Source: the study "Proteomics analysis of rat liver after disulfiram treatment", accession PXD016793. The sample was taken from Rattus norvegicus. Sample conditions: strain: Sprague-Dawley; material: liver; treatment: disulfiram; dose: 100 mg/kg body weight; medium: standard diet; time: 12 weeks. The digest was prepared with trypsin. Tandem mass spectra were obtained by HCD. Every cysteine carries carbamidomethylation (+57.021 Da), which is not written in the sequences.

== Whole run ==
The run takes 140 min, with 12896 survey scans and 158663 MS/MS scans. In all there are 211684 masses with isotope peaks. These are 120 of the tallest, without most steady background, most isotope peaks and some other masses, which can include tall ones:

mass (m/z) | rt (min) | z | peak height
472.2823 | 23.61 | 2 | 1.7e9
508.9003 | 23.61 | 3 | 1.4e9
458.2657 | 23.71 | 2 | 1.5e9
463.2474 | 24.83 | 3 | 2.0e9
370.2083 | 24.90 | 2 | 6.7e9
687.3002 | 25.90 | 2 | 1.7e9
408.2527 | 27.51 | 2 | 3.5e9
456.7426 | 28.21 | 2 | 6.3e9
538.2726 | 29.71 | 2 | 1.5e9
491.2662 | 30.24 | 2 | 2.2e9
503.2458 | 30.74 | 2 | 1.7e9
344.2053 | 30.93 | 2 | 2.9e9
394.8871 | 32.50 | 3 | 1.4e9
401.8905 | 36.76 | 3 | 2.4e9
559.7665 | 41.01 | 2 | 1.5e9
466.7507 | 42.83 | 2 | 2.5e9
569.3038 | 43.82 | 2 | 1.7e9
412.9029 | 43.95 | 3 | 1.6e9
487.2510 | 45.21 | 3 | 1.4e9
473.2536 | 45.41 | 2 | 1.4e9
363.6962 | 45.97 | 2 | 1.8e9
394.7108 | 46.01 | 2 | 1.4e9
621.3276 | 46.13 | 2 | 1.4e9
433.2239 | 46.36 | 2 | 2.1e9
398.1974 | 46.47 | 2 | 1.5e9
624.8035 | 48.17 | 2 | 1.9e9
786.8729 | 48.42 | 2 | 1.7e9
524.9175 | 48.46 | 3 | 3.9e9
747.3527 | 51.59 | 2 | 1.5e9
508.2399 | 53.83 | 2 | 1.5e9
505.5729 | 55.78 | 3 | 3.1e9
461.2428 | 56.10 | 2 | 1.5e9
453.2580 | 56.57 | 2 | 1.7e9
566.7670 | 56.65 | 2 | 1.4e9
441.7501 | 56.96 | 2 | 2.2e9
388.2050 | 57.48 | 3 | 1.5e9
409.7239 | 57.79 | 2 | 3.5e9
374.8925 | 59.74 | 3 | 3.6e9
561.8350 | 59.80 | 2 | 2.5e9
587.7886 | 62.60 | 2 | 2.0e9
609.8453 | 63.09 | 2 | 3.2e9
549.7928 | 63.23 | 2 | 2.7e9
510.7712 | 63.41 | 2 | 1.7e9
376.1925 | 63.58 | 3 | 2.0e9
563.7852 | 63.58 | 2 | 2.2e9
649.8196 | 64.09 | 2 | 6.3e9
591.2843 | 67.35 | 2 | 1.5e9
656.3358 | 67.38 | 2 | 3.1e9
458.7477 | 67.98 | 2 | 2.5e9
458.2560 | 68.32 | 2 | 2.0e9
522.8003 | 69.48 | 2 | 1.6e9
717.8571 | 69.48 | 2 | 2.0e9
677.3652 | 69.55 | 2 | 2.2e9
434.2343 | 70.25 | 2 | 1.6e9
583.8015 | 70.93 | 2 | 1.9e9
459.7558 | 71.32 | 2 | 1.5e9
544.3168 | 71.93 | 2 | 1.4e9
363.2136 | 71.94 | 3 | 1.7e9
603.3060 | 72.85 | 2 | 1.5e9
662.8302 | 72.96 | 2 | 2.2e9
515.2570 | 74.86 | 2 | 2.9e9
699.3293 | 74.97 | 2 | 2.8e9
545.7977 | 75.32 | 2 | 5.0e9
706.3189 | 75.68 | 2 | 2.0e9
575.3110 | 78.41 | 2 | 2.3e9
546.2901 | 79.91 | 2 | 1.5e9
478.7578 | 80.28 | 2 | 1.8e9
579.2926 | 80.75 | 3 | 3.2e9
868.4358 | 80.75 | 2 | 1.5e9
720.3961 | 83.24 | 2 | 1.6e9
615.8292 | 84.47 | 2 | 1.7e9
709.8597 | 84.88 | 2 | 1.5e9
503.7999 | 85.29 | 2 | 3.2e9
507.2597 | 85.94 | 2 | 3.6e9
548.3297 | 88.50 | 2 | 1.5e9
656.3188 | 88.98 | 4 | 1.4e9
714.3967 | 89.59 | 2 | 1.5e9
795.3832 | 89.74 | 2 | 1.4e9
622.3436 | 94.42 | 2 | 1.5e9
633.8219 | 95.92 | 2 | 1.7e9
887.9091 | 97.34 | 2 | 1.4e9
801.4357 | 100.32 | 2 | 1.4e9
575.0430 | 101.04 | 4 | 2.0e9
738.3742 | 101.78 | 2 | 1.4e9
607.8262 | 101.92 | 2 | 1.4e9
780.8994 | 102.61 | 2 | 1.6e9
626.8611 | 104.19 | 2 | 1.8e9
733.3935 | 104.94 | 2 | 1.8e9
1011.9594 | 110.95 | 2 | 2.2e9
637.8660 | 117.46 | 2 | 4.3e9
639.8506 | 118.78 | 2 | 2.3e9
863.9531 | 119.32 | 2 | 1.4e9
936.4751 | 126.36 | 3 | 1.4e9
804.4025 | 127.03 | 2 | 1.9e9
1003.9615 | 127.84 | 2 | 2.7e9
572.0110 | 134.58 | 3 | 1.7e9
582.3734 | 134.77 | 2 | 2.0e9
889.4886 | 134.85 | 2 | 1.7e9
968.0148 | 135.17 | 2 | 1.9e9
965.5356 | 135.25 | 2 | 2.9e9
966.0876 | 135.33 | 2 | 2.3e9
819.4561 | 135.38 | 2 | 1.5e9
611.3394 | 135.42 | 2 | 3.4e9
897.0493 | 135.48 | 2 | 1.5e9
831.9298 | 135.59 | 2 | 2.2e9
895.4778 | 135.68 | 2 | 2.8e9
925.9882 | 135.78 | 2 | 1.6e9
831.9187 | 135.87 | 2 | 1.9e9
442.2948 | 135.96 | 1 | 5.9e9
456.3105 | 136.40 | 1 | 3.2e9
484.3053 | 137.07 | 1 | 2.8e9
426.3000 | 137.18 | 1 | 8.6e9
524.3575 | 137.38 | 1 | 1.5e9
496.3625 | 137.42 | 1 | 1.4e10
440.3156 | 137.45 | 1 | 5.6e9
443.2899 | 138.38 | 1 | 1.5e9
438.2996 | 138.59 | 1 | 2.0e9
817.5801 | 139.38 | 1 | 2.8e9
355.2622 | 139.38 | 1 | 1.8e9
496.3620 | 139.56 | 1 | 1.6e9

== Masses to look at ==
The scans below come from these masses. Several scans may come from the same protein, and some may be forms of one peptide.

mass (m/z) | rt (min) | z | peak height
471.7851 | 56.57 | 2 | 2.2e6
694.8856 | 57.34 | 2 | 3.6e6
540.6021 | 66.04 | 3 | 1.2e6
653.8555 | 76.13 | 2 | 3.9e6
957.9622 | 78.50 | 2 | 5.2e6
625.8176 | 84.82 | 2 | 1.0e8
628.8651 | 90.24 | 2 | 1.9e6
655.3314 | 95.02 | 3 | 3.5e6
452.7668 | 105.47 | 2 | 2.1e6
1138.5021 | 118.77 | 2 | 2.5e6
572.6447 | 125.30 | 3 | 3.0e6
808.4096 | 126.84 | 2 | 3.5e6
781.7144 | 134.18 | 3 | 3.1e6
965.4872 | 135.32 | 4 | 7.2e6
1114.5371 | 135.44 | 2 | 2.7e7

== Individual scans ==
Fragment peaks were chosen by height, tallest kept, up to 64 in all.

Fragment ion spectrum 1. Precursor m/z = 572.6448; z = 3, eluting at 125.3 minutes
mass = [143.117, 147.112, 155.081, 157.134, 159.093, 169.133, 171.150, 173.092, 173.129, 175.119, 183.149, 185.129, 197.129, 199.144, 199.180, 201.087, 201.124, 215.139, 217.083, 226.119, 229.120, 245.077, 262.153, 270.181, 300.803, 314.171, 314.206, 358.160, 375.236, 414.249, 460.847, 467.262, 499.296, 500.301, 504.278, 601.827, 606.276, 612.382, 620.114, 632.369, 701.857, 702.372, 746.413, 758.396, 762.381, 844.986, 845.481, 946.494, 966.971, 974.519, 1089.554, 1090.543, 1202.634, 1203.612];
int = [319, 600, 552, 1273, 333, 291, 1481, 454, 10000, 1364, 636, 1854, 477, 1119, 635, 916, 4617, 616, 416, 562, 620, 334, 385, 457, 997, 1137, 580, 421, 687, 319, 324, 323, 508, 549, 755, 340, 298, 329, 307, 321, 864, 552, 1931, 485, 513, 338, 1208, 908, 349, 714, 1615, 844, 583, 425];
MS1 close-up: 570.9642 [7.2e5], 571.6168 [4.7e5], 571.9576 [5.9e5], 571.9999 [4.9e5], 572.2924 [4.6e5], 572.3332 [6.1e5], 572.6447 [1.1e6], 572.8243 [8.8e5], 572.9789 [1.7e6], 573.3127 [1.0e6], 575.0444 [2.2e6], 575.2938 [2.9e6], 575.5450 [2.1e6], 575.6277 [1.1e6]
Candidates: {"SLLAELDEVNKELSR": 0.99}
Identified fragments: 157.134 internal-LA-CO; 173.092 internal-AE-CO; 173.129 a2; 175.119 y1; 185.129 internal-LA; 201.087 internal-AE; 201.124 b2; 217.083 internal-DE-CO; 229.120 internal-LD; 245.077 internal-DE; 262.153 y2; 314.171 internal-LAE; 314.206 b3; 358.160 internal-ELD; 375.236 y3; 504.278 y4; 601.827 y10^2+; 632.369 y5; 701.857 y12^2+; 746.413 y6; 758.396 y13^2+; 845.481 y7; 974.519 y8; 1089.554 y9; 1202.634 y10

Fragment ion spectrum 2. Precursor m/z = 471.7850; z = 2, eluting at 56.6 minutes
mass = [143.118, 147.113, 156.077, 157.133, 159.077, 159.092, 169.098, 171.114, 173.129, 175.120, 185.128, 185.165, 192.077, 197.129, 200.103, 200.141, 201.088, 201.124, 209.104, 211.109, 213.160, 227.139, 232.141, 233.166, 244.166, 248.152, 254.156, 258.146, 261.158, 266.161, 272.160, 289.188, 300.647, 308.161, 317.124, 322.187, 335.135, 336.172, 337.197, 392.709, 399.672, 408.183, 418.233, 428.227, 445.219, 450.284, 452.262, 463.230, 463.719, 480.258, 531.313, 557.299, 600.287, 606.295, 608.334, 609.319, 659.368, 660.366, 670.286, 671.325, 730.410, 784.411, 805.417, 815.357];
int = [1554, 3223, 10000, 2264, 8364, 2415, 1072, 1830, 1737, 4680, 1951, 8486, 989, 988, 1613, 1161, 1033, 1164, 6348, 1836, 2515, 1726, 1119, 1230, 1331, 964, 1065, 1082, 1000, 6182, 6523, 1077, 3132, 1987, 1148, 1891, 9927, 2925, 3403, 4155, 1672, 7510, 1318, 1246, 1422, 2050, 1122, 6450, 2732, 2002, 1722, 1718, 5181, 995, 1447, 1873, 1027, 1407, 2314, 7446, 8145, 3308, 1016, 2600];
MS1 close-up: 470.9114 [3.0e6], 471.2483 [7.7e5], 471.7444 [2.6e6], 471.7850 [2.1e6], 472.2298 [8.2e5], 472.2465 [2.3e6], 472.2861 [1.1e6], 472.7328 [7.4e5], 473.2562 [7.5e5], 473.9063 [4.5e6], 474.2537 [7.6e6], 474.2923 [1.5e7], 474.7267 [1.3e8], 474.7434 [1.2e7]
Candidates: {"LVAQIEAAK": 0.99}
Identified fragments: 147.113 y1; 185.165 a2; 200.141 y2-H2O; 201.124 y2-NH3; 213.160 b2; 266.161 y5^2+; 272.160 y3-NH3; 289.188 y3; 418.233 y4; 531.313 y5; 659.368 y6; 730.410 y7

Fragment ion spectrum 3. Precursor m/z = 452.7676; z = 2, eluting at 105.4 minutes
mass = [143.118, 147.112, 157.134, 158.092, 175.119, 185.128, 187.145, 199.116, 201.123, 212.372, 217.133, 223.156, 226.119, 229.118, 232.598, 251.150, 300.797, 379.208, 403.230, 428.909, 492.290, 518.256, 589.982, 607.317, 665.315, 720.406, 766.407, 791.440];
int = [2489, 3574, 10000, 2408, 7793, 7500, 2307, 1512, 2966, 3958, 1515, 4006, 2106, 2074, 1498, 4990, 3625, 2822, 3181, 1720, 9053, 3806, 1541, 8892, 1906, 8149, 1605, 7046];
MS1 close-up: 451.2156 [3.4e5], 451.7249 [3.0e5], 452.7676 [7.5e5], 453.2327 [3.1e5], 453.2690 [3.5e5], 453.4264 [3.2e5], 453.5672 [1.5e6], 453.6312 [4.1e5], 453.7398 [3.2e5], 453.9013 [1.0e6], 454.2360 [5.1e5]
Candidates: {"IAIDIGFR": 0.99}
Identified fragments: 157.134 a2; 158.092 y1-NH3; 175.119 y1; 185.128 b2; 201.123 internal-ID-CO; 229.118 internal-ID; 379.208 y3; 492.290 y4; 607.317 y5; 720.406 y6; 791.440 y7

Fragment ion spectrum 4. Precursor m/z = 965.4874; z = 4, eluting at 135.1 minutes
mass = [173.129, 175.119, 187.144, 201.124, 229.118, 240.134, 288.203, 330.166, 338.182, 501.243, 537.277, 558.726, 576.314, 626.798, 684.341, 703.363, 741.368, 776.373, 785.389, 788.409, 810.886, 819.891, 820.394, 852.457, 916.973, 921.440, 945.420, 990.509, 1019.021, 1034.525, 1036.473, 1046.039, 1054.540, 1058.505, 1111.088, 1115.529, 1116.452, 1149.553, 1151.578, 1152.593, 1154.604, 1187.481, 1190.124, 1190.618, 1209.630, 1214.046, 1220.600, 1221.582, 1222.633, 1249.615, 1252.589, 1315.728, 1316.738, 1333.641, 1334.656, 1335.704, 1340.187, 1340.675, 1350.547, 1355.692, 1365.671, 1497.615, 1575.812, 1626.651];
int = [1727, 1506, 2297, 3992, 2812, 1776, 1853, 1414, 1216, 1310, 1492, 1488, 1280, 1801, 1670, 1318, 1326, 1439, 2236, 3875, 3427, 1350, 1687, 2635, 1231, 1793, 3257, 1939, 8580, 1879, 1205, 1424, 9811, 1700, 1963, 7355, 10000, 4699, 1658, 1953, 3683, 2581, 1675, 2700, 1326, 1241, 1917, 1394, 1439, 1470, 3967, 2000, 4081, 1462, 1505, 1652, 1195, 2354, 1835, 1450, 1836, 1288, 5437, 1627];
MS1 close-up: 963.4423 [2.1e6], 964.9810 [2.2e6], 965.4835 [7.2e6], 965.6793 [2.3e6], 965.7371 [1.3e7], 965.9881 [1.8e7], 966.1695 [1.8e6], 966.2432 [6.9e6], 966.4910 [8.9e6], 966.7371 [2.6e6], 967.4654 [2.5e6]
Candidates: {"LSGDSNPLHIDPSFASIAGFEKPILHGLCTFGFSAR": 0.99}
Identified fragments: 173.129 a2; 175.119 y1; 201.124 b2; 229.118 internal-ID; 240.134 b3-H2O; 537.277 y5; 576.314 internal-PLHID; 626.798 y11^2+; 684.341 y6; 703.363 y19^3+; 776.373 b15^2+; 785.389 y7; 788.409 y14^2+; 810.886 b16-H2O^2+; 819.891 b16^2+; 820.394 b16^2+ iso1; 852.457 y15^2+; 916.973 y16^2+; 921.440 b9; 945.420 y8; 990.509 y17^2+; 1019.021 y18^2+; 1034.525 b10; 1054.540 y19^2+; 1058.505 y9; 1111.088 y20^2+; 1115.529 y10; 1149.553 b11; 1154.604 y21^2+; 1190.124 y22^2+; 1190.618 y22^2+ iso1; 1252.589 y11; 1333.641 b13; 1355.692 y25^2+; 1365.671 y12; 1575.812 y14

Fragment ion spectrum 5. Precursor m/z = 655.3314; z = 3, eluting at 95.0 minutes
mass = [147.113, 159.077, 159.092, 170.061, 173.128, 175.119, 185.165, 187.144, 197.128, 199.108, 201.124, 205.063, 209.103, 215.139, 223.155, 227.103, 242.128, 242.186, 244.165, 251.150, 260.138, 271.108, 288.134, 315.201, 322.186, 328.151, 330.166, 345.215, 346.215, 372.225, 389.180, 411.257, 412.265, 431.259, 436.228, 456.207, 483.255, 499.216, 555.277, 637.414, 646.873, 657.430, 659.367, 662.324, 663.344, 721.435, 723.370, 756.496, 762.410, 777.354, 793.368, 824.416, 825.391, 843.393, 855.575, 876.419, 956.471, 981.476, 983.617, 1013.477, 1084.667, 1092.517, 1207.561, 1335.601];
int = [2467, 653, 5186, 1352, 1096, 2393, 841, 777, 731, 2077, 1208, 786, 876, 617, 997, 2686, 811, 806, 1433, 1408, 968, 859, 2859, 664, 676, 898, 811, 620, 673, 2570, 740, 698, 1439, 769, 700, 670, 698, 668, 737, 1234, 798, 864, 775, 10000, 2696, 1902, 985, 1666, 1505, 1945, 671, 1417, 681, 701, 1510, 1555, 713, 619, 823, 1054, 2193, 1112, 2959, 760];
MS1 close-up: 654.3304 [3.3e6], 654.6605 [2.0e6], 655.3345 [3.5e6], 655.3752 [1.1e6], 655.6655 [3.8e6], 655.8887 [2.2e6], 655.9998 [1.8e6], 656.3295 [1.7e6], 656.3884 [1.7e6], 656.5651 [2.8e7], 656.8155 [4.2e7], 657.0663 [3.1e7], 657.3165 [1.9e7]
Candidates: {"WTIDLKN[Deamidated]GSGEVYQGPAK": 0.85, "another sequence or form": 0.15}
Identified fragments: 147.113 y1; 159.092 immonium W; 201.124 y2-NH3; 242.128 y5-NH3^2+; 260.138 a2; 288.134 b2; 315.201 y3; 330.166 internal-TID; 372.225 y4; 483.255 y5-NH3; 663.344 y6; 762.410 y7; 825.391 b15^2+; 1092.517 y11; 1207.561 y12

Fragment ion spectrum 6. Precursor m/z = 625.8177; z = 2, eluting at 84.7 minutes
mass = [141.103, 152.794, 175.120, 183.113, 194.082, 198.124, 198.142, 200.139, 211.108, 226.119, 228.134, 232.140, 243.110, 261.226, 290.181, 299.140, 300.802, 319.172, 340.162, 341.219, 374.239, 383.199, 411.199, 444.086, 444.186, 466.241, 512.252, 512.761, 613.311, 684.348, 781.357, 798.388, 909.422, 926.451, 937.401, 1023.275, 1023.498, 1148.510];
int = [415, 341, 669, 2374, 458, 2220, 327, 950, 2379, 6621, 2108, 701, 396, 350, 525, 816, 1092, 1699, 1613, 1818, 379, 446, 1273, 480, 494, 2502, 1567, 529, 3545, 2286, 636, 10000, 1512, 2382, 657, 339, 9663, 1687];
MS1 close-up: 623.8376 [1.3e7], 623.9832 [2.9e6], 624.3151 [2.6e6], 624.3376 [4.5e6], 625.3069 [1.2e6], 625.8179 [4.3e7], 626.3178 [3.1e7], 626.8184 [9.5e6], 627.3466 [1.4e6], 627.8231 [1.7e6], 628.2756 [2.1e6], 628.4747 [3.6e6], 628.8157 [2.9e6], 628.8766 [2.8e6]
Candidates: {"LNPQNAFFSGR": 0.99}
Identified fragments: 175.120 y1; 198.124 internal-PQ-CO; 200.139 a2; 211.108 b2-NH3; 226.119 internal-PQ; 228.134 b2; 232.140 y2; 243.110 internal-QN; 319.172 y3; 340.162 internal-NPQ; 411.199 internal-PQNA; 466.241 y4; 512.252 y9^2+; 613.311 y5; 684.348 y6; 781.357 y7-NH3; 798.388 y7; 909.422 y8-NH3; 926.451 y8; 1023.498 y9

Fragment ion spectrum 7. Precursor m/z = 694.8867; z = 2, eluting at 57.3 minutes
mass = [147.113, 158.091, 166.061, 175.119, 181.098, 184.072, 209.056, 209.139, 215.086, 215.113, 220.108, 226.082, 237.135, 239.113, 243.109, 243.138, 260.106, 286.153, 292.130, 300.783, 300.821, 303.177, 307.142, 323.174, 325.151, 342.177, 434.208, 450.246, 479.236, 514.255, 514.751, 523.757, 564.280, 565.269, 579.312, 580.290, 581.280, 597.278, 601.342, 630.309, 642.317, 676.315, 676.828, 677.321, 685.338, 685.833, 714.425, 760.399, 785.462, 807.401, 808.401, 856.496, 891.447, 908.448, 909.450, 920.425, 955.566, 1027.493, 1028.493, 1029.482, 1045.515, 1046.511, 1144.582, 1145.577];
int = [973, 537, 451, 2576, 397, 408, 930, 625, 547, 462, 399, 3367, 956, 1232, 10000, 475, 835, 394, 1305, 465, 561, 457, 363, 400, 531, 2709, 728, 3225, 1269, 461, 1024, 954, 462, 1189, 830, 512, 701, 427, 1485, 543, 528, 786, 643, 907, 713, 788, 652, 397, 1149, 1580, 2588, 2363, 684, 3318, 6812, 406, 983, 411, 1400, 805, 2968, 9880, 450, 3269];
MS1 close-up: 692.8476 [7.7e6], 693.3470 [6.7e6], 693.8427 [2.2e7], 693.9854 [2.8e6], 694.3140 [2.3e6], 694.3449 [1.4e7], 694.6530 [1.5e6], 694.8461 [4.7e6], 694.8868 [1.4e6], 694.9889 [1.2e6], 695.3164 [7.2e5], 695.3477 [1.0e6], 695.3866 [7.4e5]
Candidates: unidentified
A peptide near this m/z would explain some peaks: NQVHTLEDFQR, 2+, precursor 693.84. Ions: 175.119 y1; 243.109 b2; 303.177 y2; 342.177 b3; 450.246 y3; 479.236 b4; 565.269 y4; 807.401 y6; 908.448 y7; 1144.582 y9

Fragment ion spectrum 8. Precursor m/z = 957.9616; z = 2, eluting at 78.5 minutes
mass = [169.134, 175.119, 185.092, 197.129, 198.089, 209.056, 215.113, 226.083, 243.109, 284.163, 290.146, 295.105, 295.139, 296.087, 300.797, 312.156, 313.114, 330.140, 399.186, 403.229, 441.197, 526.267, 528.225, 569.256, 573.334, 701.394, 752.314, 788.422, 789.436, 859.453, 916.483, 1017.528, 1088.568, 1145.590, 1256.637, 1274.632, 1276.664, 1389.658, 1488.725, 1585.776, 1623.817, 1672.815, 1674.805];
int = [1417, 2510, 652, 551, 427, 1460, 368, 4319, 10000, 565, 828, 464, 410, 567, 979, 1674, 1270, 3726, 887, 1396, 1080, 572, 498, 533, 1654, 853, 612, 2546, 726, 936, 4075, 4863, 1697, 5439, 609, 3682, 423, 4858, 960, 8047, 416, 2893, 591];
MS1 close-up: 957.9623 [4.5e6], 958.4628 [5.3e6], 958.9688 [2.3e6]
Candidates: {"NQSPVDEGATGASQGLLDR": 0.99}
Identified fragments: 169.134 internal-PV-CO; 175.119 y1; 185.092 internal-SP; 197.129 internal-PV; 215.113 a2; 226.083 b2-NH3; 243.109 b2; 284.163 internal-SPV; 290.146 y2; 312.156 internal-PVD; 313.114 b3-NH3; 330.140 b3; 399.186 internal-SPVD; 403.229 y3; 441.197 internal-PVDE; 526.267 b5; 569.256 internal-PVDEGA; 573.334 y5; 701.394 y6; 752.314 b7-H2O; 788.422 y7; 916.483 y9; 1017.528 y10; 1088.568 y11; 1145.590 y12; 1274.632 y13; 1389.658 y14; 1488.725 y15; 1585.776 y16; 1672.815 y17

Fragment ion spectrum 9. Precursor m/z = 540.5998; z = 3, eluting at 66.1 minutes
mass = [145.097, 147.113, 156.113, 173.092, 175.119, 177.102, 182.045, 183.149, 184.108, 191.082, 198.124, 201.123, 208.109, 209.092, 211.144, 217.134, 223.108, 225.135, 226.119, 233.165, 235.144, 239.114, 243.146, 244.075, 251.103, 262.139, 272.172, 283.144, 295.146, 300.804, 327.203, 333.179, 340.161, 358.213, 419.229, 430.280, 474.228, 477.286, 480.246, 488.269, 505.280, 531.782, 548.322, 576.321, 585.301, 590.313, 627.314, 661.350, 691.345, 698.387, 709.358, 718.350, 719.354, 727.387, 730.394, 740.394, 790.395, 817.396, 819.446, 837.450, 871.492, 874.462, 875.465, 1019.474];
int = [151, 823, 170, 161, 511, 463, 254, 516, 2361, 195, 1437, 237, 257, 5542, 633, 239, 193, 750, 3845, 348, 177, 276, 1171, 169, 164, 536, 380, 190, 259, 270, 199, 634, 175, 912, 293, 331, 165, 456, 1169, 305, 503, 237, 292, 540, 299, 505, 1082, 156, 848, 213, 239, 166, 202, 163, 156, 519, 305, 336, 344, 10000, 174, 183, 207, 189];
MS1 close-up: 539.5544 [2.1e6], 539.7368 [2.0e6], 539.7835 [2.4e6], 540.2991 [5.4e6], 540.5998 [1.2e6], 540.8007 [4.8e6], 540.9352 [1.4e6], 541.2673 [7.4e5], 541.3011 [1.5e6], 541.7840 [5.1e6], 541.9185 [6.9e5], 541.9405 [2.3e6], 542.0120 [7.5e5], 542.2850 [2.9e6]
Candidates: {"FITHTPCTACAAIR via the M+1 peak": 0.70, "another sequence or form": 0.30}
Identified fragments: 175.119 y1; 233.165 a2; 430.280 y4; 590.313 y5; 661.350 y6; 1019.474 y9

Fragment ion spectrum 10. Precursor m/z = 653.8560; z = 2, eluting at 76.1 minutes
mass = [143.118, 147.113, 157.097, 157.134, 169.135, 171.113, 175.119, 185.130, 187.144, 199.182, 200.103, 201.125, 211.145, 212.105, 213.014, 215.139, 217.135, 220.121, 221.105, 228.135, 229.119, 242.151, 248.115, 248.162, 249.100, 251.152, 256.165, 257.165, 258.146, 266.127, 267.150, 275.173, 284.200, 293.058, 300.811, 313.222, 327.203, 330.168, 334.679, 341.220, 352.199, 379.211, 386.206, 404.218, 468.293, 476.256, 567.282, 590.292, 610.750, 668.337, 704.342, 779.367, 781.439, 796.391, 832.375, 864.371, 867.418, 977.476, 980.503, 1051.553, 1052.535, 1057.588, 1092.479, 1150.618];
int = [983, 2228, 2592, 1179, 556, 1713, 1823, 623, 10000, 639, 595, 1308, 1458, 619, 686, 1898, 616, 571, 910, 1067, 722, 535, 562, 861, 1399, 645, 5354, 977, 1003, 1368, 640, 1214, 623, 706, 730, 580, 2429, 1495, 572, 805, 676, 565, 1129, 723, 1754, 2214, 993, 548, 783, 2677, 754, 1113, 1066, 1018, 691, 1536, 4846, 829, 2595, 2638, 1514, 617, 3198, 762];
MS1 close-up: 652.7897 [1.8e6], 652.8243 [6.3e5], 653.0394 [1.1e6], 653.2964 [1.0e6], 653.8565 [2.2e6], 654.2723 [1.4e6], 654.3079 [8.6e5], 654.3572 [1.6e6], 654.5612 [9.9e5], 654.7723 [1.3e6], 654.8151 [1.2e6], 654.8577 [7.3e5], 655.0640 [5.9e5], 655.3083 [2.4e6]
Candidates: {"GVVALAQTYEQK": 0.99}
Identified fragments: 147.113 y1; 157.097 b2; 256.165 b3; 258.146 y2-NH3; 275.173 y2; 284.200 internal-VAL; 327.203 b4; 386.206 y3-H2O; 404.218 y3; 567.282 y4; 668.337 y5; 779.367 y6-NH3; 796.391 y6; 867.418 y7; 980.503 y8; 1051.553 y9; 1150.618 y10
Likely also present: TIDLCNNPMTK, 2+, precursor 653.81. Ions: 215.139 b2; 248.162 y2; 330.168 b3; 476.256 y4; 704.342 y6; 864.371 y7

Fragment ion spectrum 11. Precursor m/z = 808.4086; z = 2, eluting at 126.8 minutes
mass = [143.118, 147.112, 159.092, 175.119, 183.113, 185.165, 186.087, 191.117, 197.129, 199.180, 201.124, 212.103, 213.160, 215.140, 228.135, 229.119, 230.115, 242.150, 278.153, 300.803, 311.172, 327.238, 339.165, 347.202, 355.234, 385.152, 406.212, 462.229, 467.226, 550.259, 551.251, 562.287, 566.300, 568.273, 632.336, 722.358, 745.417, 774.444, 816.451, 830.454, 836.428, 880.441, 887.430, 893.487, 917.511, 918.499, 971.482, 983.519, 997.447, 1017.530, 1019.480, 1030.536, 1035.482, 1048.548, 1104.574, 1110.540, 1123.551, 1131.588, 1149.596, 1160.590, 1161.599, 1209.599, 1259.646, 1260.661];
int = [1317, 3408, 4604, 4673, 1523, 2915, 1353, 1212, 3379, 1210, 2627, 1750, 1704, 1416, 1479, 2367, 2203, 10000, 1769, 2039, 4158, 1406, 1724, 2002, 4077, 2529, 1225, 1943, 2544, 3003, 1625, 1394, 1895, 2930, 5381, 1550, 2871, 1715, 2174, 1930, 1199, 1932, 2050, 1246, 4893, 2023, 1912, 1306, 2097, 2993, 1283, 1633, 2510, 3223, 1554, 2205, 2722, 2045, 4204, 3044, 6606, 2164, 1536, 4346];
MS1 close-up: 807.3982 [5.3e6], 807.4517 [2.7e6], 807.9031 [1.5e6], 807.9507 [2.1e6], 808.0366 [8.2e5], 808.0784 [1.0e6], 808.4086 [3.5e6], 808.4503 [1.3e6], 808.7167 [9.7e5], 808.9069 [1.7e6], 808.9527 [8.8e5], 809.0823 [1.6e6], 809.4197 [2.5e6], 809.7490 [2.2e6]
Candidates: {"[Gln->pyro-Glu]-QGGLQTMTALGIDTAR": 0.99}
Identified fragments: 175.119 y1; 228.135 internal-GGL; 242.150 internal-ALG; 311.172 a4; 339.165 b4; 347.202 y3; 355.234 internal-ALGI; 462.229 y4; 467.226 b5; 550.259 b6-H2O; 551.251 b6-NH3; 566.300 y11-H2O^2+; 568.273 b6; 632.336 y6; 745.417 y7; 816.451 y8; 917.511 y9; 1030.536 y10-H2O; 1048.548 y10; 1131.588 y11-H2O; 1149.596 y11; 1259.646 y12-H2O

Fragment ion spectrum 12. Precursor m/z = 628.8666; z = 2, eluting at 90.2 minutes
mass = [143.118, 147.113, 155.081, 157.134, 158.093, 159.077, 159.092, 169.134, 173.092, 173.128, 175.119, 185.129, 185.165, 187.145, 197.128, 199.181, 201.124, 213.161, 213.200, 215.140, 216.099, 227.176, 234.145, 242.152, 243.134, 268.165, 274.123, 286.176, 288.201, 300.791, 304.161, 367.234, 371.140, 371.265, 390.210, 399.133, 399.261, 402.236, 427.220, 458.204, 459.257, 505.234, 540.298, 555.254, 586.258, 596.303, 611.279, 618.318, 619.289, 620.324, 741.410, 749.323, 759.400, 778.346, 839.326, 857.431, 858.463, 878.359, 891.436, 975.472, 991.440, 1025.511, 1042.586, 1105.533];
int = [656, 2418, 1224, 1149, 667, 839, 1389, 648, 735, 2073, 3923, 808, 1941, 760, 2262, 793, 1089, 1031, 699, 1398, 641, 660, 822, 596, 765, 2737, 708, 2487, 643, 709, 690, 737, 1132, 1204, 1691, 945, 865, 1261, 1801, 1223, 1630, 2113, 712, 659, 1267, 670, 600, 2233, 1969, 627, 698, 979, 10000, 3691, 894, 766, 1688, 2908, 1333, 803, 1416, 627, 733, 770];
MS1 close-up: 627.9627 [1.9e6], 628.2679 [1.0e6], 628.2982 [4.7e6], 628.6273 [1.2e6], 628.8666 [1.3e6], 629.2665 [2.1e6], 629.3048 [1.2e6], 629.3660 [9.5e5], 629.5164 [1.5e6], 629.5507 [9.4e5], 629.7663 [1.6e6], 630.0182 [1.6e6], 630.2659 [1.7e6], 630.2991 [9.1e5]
Candidates: {"LTALVPSESAIR": 0.99}
Identified fragments: 158.093 y1-NH3; 175.119 y1; 187.145 a2; 197.128 b2-H2O; 215.140 b2; 268.165 b3-H2O; 286.176 b3; 288.201 y2; 371.265 a4; 399.261 b4; 759.400 y7; 858.463 y8; 1042.586 y10
Likely also present: ADRDQYELLCLDNTR, 3+, precursor 627.96. Ions: 390.210 y3; 505.234 y4; 586.258 b5; 618.318 y5; 749.323 b6; 778.346 y6; 878.359 b7; 891.436 y7

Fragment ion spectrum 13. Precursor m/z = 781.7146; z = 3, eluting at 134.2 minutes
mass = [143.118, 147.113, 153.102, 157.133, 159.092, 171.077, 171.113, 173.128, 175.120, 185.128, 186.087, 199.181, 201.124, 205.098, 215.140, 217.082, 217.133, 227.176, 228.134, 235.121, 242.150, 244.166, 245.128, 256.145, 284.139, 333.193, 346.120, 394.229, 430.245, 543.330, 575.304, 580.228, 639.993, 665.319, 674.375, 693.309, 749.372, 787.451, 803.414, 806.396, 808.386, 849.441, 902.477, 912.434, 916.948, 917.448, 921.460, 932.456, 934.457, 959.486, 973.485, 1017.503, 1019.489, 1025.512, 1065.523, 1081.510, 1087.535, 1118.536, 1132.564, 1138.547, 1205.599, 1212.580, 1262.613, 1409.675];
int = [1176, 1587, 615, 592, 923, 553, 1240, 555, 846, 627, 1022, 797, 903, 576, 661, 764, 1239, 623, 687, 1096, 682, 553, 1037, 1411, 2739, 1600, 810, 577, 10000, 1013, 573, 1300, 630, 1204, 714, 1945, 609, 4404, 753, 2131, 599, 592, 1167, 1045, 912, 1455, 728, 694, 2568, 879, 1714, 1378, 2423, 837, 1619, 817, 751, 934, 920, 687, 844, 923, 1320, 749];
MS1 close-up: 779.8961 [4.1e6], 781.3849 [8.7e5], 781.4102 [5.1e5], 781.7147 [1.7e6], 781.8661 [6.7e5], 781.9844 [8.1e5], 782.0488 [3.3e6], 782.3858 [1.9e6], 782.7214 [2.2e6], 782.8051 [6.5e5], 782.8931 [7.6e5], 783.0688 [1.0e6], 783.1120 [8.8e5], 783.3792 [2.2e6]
Candidates: {"ANCPHIIQFGSTDDPFLPWK": 0.99}
Identified fragments: 147.113 y1; 159.092 immonium W; 186.087 b2; 199.181 internal-II-CO; 205.098 internal-FG; 217.082 internal-TD; 217.133 internal-PF-CO; 227.176 internal-II; 235.121 internal-PH; 242.150 internal-IQ; 245.128 internal-PF; 256.145 internal-PW-CO; 284.139 internal-PW; 333.193 y2; 346.120 b3; 394.229 y6^2+; 430.245 y3; 543.330 y4; 580.228 b5; 665.319 a6; 693.309 b6; 787.451 y6; 806.396 b7; 902.477 y7; 934.457 b8; 1017.503 y8; 1138.547 b10; 1262.613 y11; 1409.675 y12

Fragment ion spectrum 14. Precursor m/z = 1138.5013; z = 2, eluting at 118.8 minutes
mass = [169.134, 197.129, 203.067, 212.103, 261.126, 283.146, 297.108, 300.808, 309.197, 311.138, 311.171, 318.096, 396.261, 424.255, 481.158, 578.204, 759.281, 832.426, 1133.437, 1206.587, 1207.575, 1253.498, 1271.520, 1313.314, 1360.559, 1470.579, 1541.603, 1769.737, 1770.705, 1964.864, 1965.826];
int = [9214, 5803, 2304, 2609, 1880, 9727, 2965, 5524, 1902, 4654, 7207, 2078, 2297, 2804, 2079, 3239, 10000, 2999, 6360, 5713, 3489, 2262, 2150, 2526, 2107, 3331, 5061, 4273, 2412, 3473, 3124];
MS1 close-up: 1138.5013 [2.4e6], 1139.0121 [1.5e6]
Candidates: {"YFPVNIAAEHPNYPYSDDY via the M+1 peak": 0.80, "YFPVN[Deamidated]IAAEHPNYPYSDDY": 0.05}
Either deamidation, or the instrument picked a heavier isotope.
Identified fragments, assuming the first: 283.146 a2; 297.108 y2; 311.138 b2; 311.171 internal-PVN; 424.255 internal-PVNI; 481.158 y4-H2O; 578.204 internal-PYSDD; 759.281 y6; 1133.437 y9; 1470.579 y12; 1541.603 y13; 1964.864 y17

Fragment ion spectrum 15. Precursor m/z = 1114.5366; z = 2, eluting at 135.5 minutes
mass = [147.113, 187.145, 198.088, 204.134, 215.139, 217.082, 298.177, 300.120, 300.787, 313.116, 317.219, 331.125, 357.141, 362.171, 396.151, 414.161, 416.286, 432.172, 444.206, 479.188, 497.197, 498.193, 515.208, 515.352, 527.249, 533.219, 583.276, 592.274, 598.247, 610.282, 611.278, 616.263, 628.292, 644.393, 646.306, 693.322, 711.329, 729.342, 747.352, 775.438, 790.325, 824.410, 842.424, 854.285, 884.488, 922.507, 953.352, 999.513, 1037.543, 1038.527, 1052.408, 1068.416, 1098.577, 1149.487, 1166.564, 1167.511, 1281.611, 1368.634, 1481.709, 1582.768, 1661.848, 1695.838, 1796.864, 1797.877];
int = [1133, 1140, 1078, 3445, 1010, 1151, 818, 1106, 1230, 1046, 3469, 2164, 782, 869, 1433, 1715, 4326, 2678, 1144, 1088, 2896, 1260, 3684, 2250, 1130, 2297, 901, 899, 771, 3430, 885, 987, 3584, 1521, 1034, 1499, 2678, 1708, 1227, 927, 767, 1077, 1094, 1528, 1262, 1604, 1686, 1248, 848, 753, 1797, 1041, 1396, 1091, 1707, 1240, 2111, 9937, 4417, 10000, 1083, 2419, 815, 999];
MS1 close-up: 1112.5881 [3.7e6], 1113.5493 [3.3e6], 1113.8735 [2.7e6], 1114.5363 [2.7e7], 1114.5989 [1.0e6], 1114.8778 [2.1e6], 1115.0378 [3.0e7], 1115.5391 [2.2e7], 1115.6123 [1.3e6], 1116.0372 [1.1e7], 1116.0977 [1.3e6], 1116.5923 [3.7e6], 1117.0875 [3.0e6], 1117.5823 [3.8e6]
Candidates: {"GSADTTITISDEDFMEVVLGK": 0.99}
Identified fragments: 147.113 y1; 187.145 internal-TI-CO; 198.088 b3-H2O; 204.134 y2; 215.139 internal-TI; 217.082 internal-DT; 313.116 b4-H2O; 317.219 y3; 331.125 b4; 414.161 b5-H2O; 416.286 y4; 432.172 b5; 515.208 b6-H2O; 515.352 y5; 533.219 b6; 628.292 b7-H2O; 644.393 y6; 646.306 b7; 729.342 b8-H2O; 747.352 b8; 775.438 y7; 842.424 b9-H2O; 922.507 y8; 1037.543 y9; 1166.564 y10; 1281.611 y11; 1368.634 y12; 1481.709 y13; 1582.768 y14; 1695.838 y15

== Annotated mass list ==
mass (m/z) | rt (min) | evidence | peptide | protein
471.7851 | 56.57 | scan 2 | LVAQIEAAK | Stab1
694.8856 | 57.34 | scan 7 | not assigned | -
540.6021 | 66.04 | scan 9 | FITHTPCTACAAIR via the M+1 peak (uncertain) | Stab1, if the peptide is right
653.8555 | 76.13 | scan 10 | GVVALAQTYEQK | Akr1c3l1
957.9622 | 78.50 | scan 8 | NQSPVDEGATGASQGLLDR | Sdc1
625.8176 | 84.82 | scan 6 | LNPQNAFFSGR | Hsd17b4
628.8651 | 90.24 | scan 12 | LTALVPSESAIR | Stab1
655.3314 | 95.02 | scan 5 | WTIDLKN[Deamidated]GSGEVYQGPAK | Hsd17b4
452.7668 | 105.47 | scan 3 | IAIDIGFR | Akr1c3l1
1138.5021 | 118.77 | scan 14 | YFPVNIAAEHPNYPYSDDY via the M+1 peak (uncertain) | Akr1c3l1
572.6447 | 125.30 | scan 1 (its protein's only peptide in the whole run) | SLLAELDEVNKELSR | Ocln (rests on one peptide)
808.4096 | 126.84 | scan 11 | [Gln->pyro-Glu]-QGGLQTMTALGIDTAR | Itga1
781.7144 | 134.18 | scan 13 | ANCPHIIQFGSTDDPFLPWK | Rbbp9
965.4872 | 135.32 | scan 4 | LSGDSNPLHIDPSFASIAGFEKPILHGLCTFGFSAR | Hsd17b4
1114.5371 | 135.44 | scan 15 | GSADTTITISDEDFMEVVLGK | Hsd17b4

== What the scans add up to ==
- Scans 2 and 12: 2 peptides of Stabilin 1 (Stab1, D3ZWH1). These scans cover residues 1123-1134 and 1255-1263 of its 2671 residues. Scan 9 may belong here too.
- Scans 3, 10 and 14: 3 peptides of Aldo-keto reductase family 1 member C3-like 1 (Akr1c3l1, F1LU12). These scans cover residues 44-51, 268-279 and 309-327 of its 327 residues.
- Scans 4, 5, 6 and 15: 4 peptides of Peroxisomal multifunctional enzyme type 2 (Hsd17b4, P97852). These scans cover residues 506-541 and 663-712 of its 735 residues.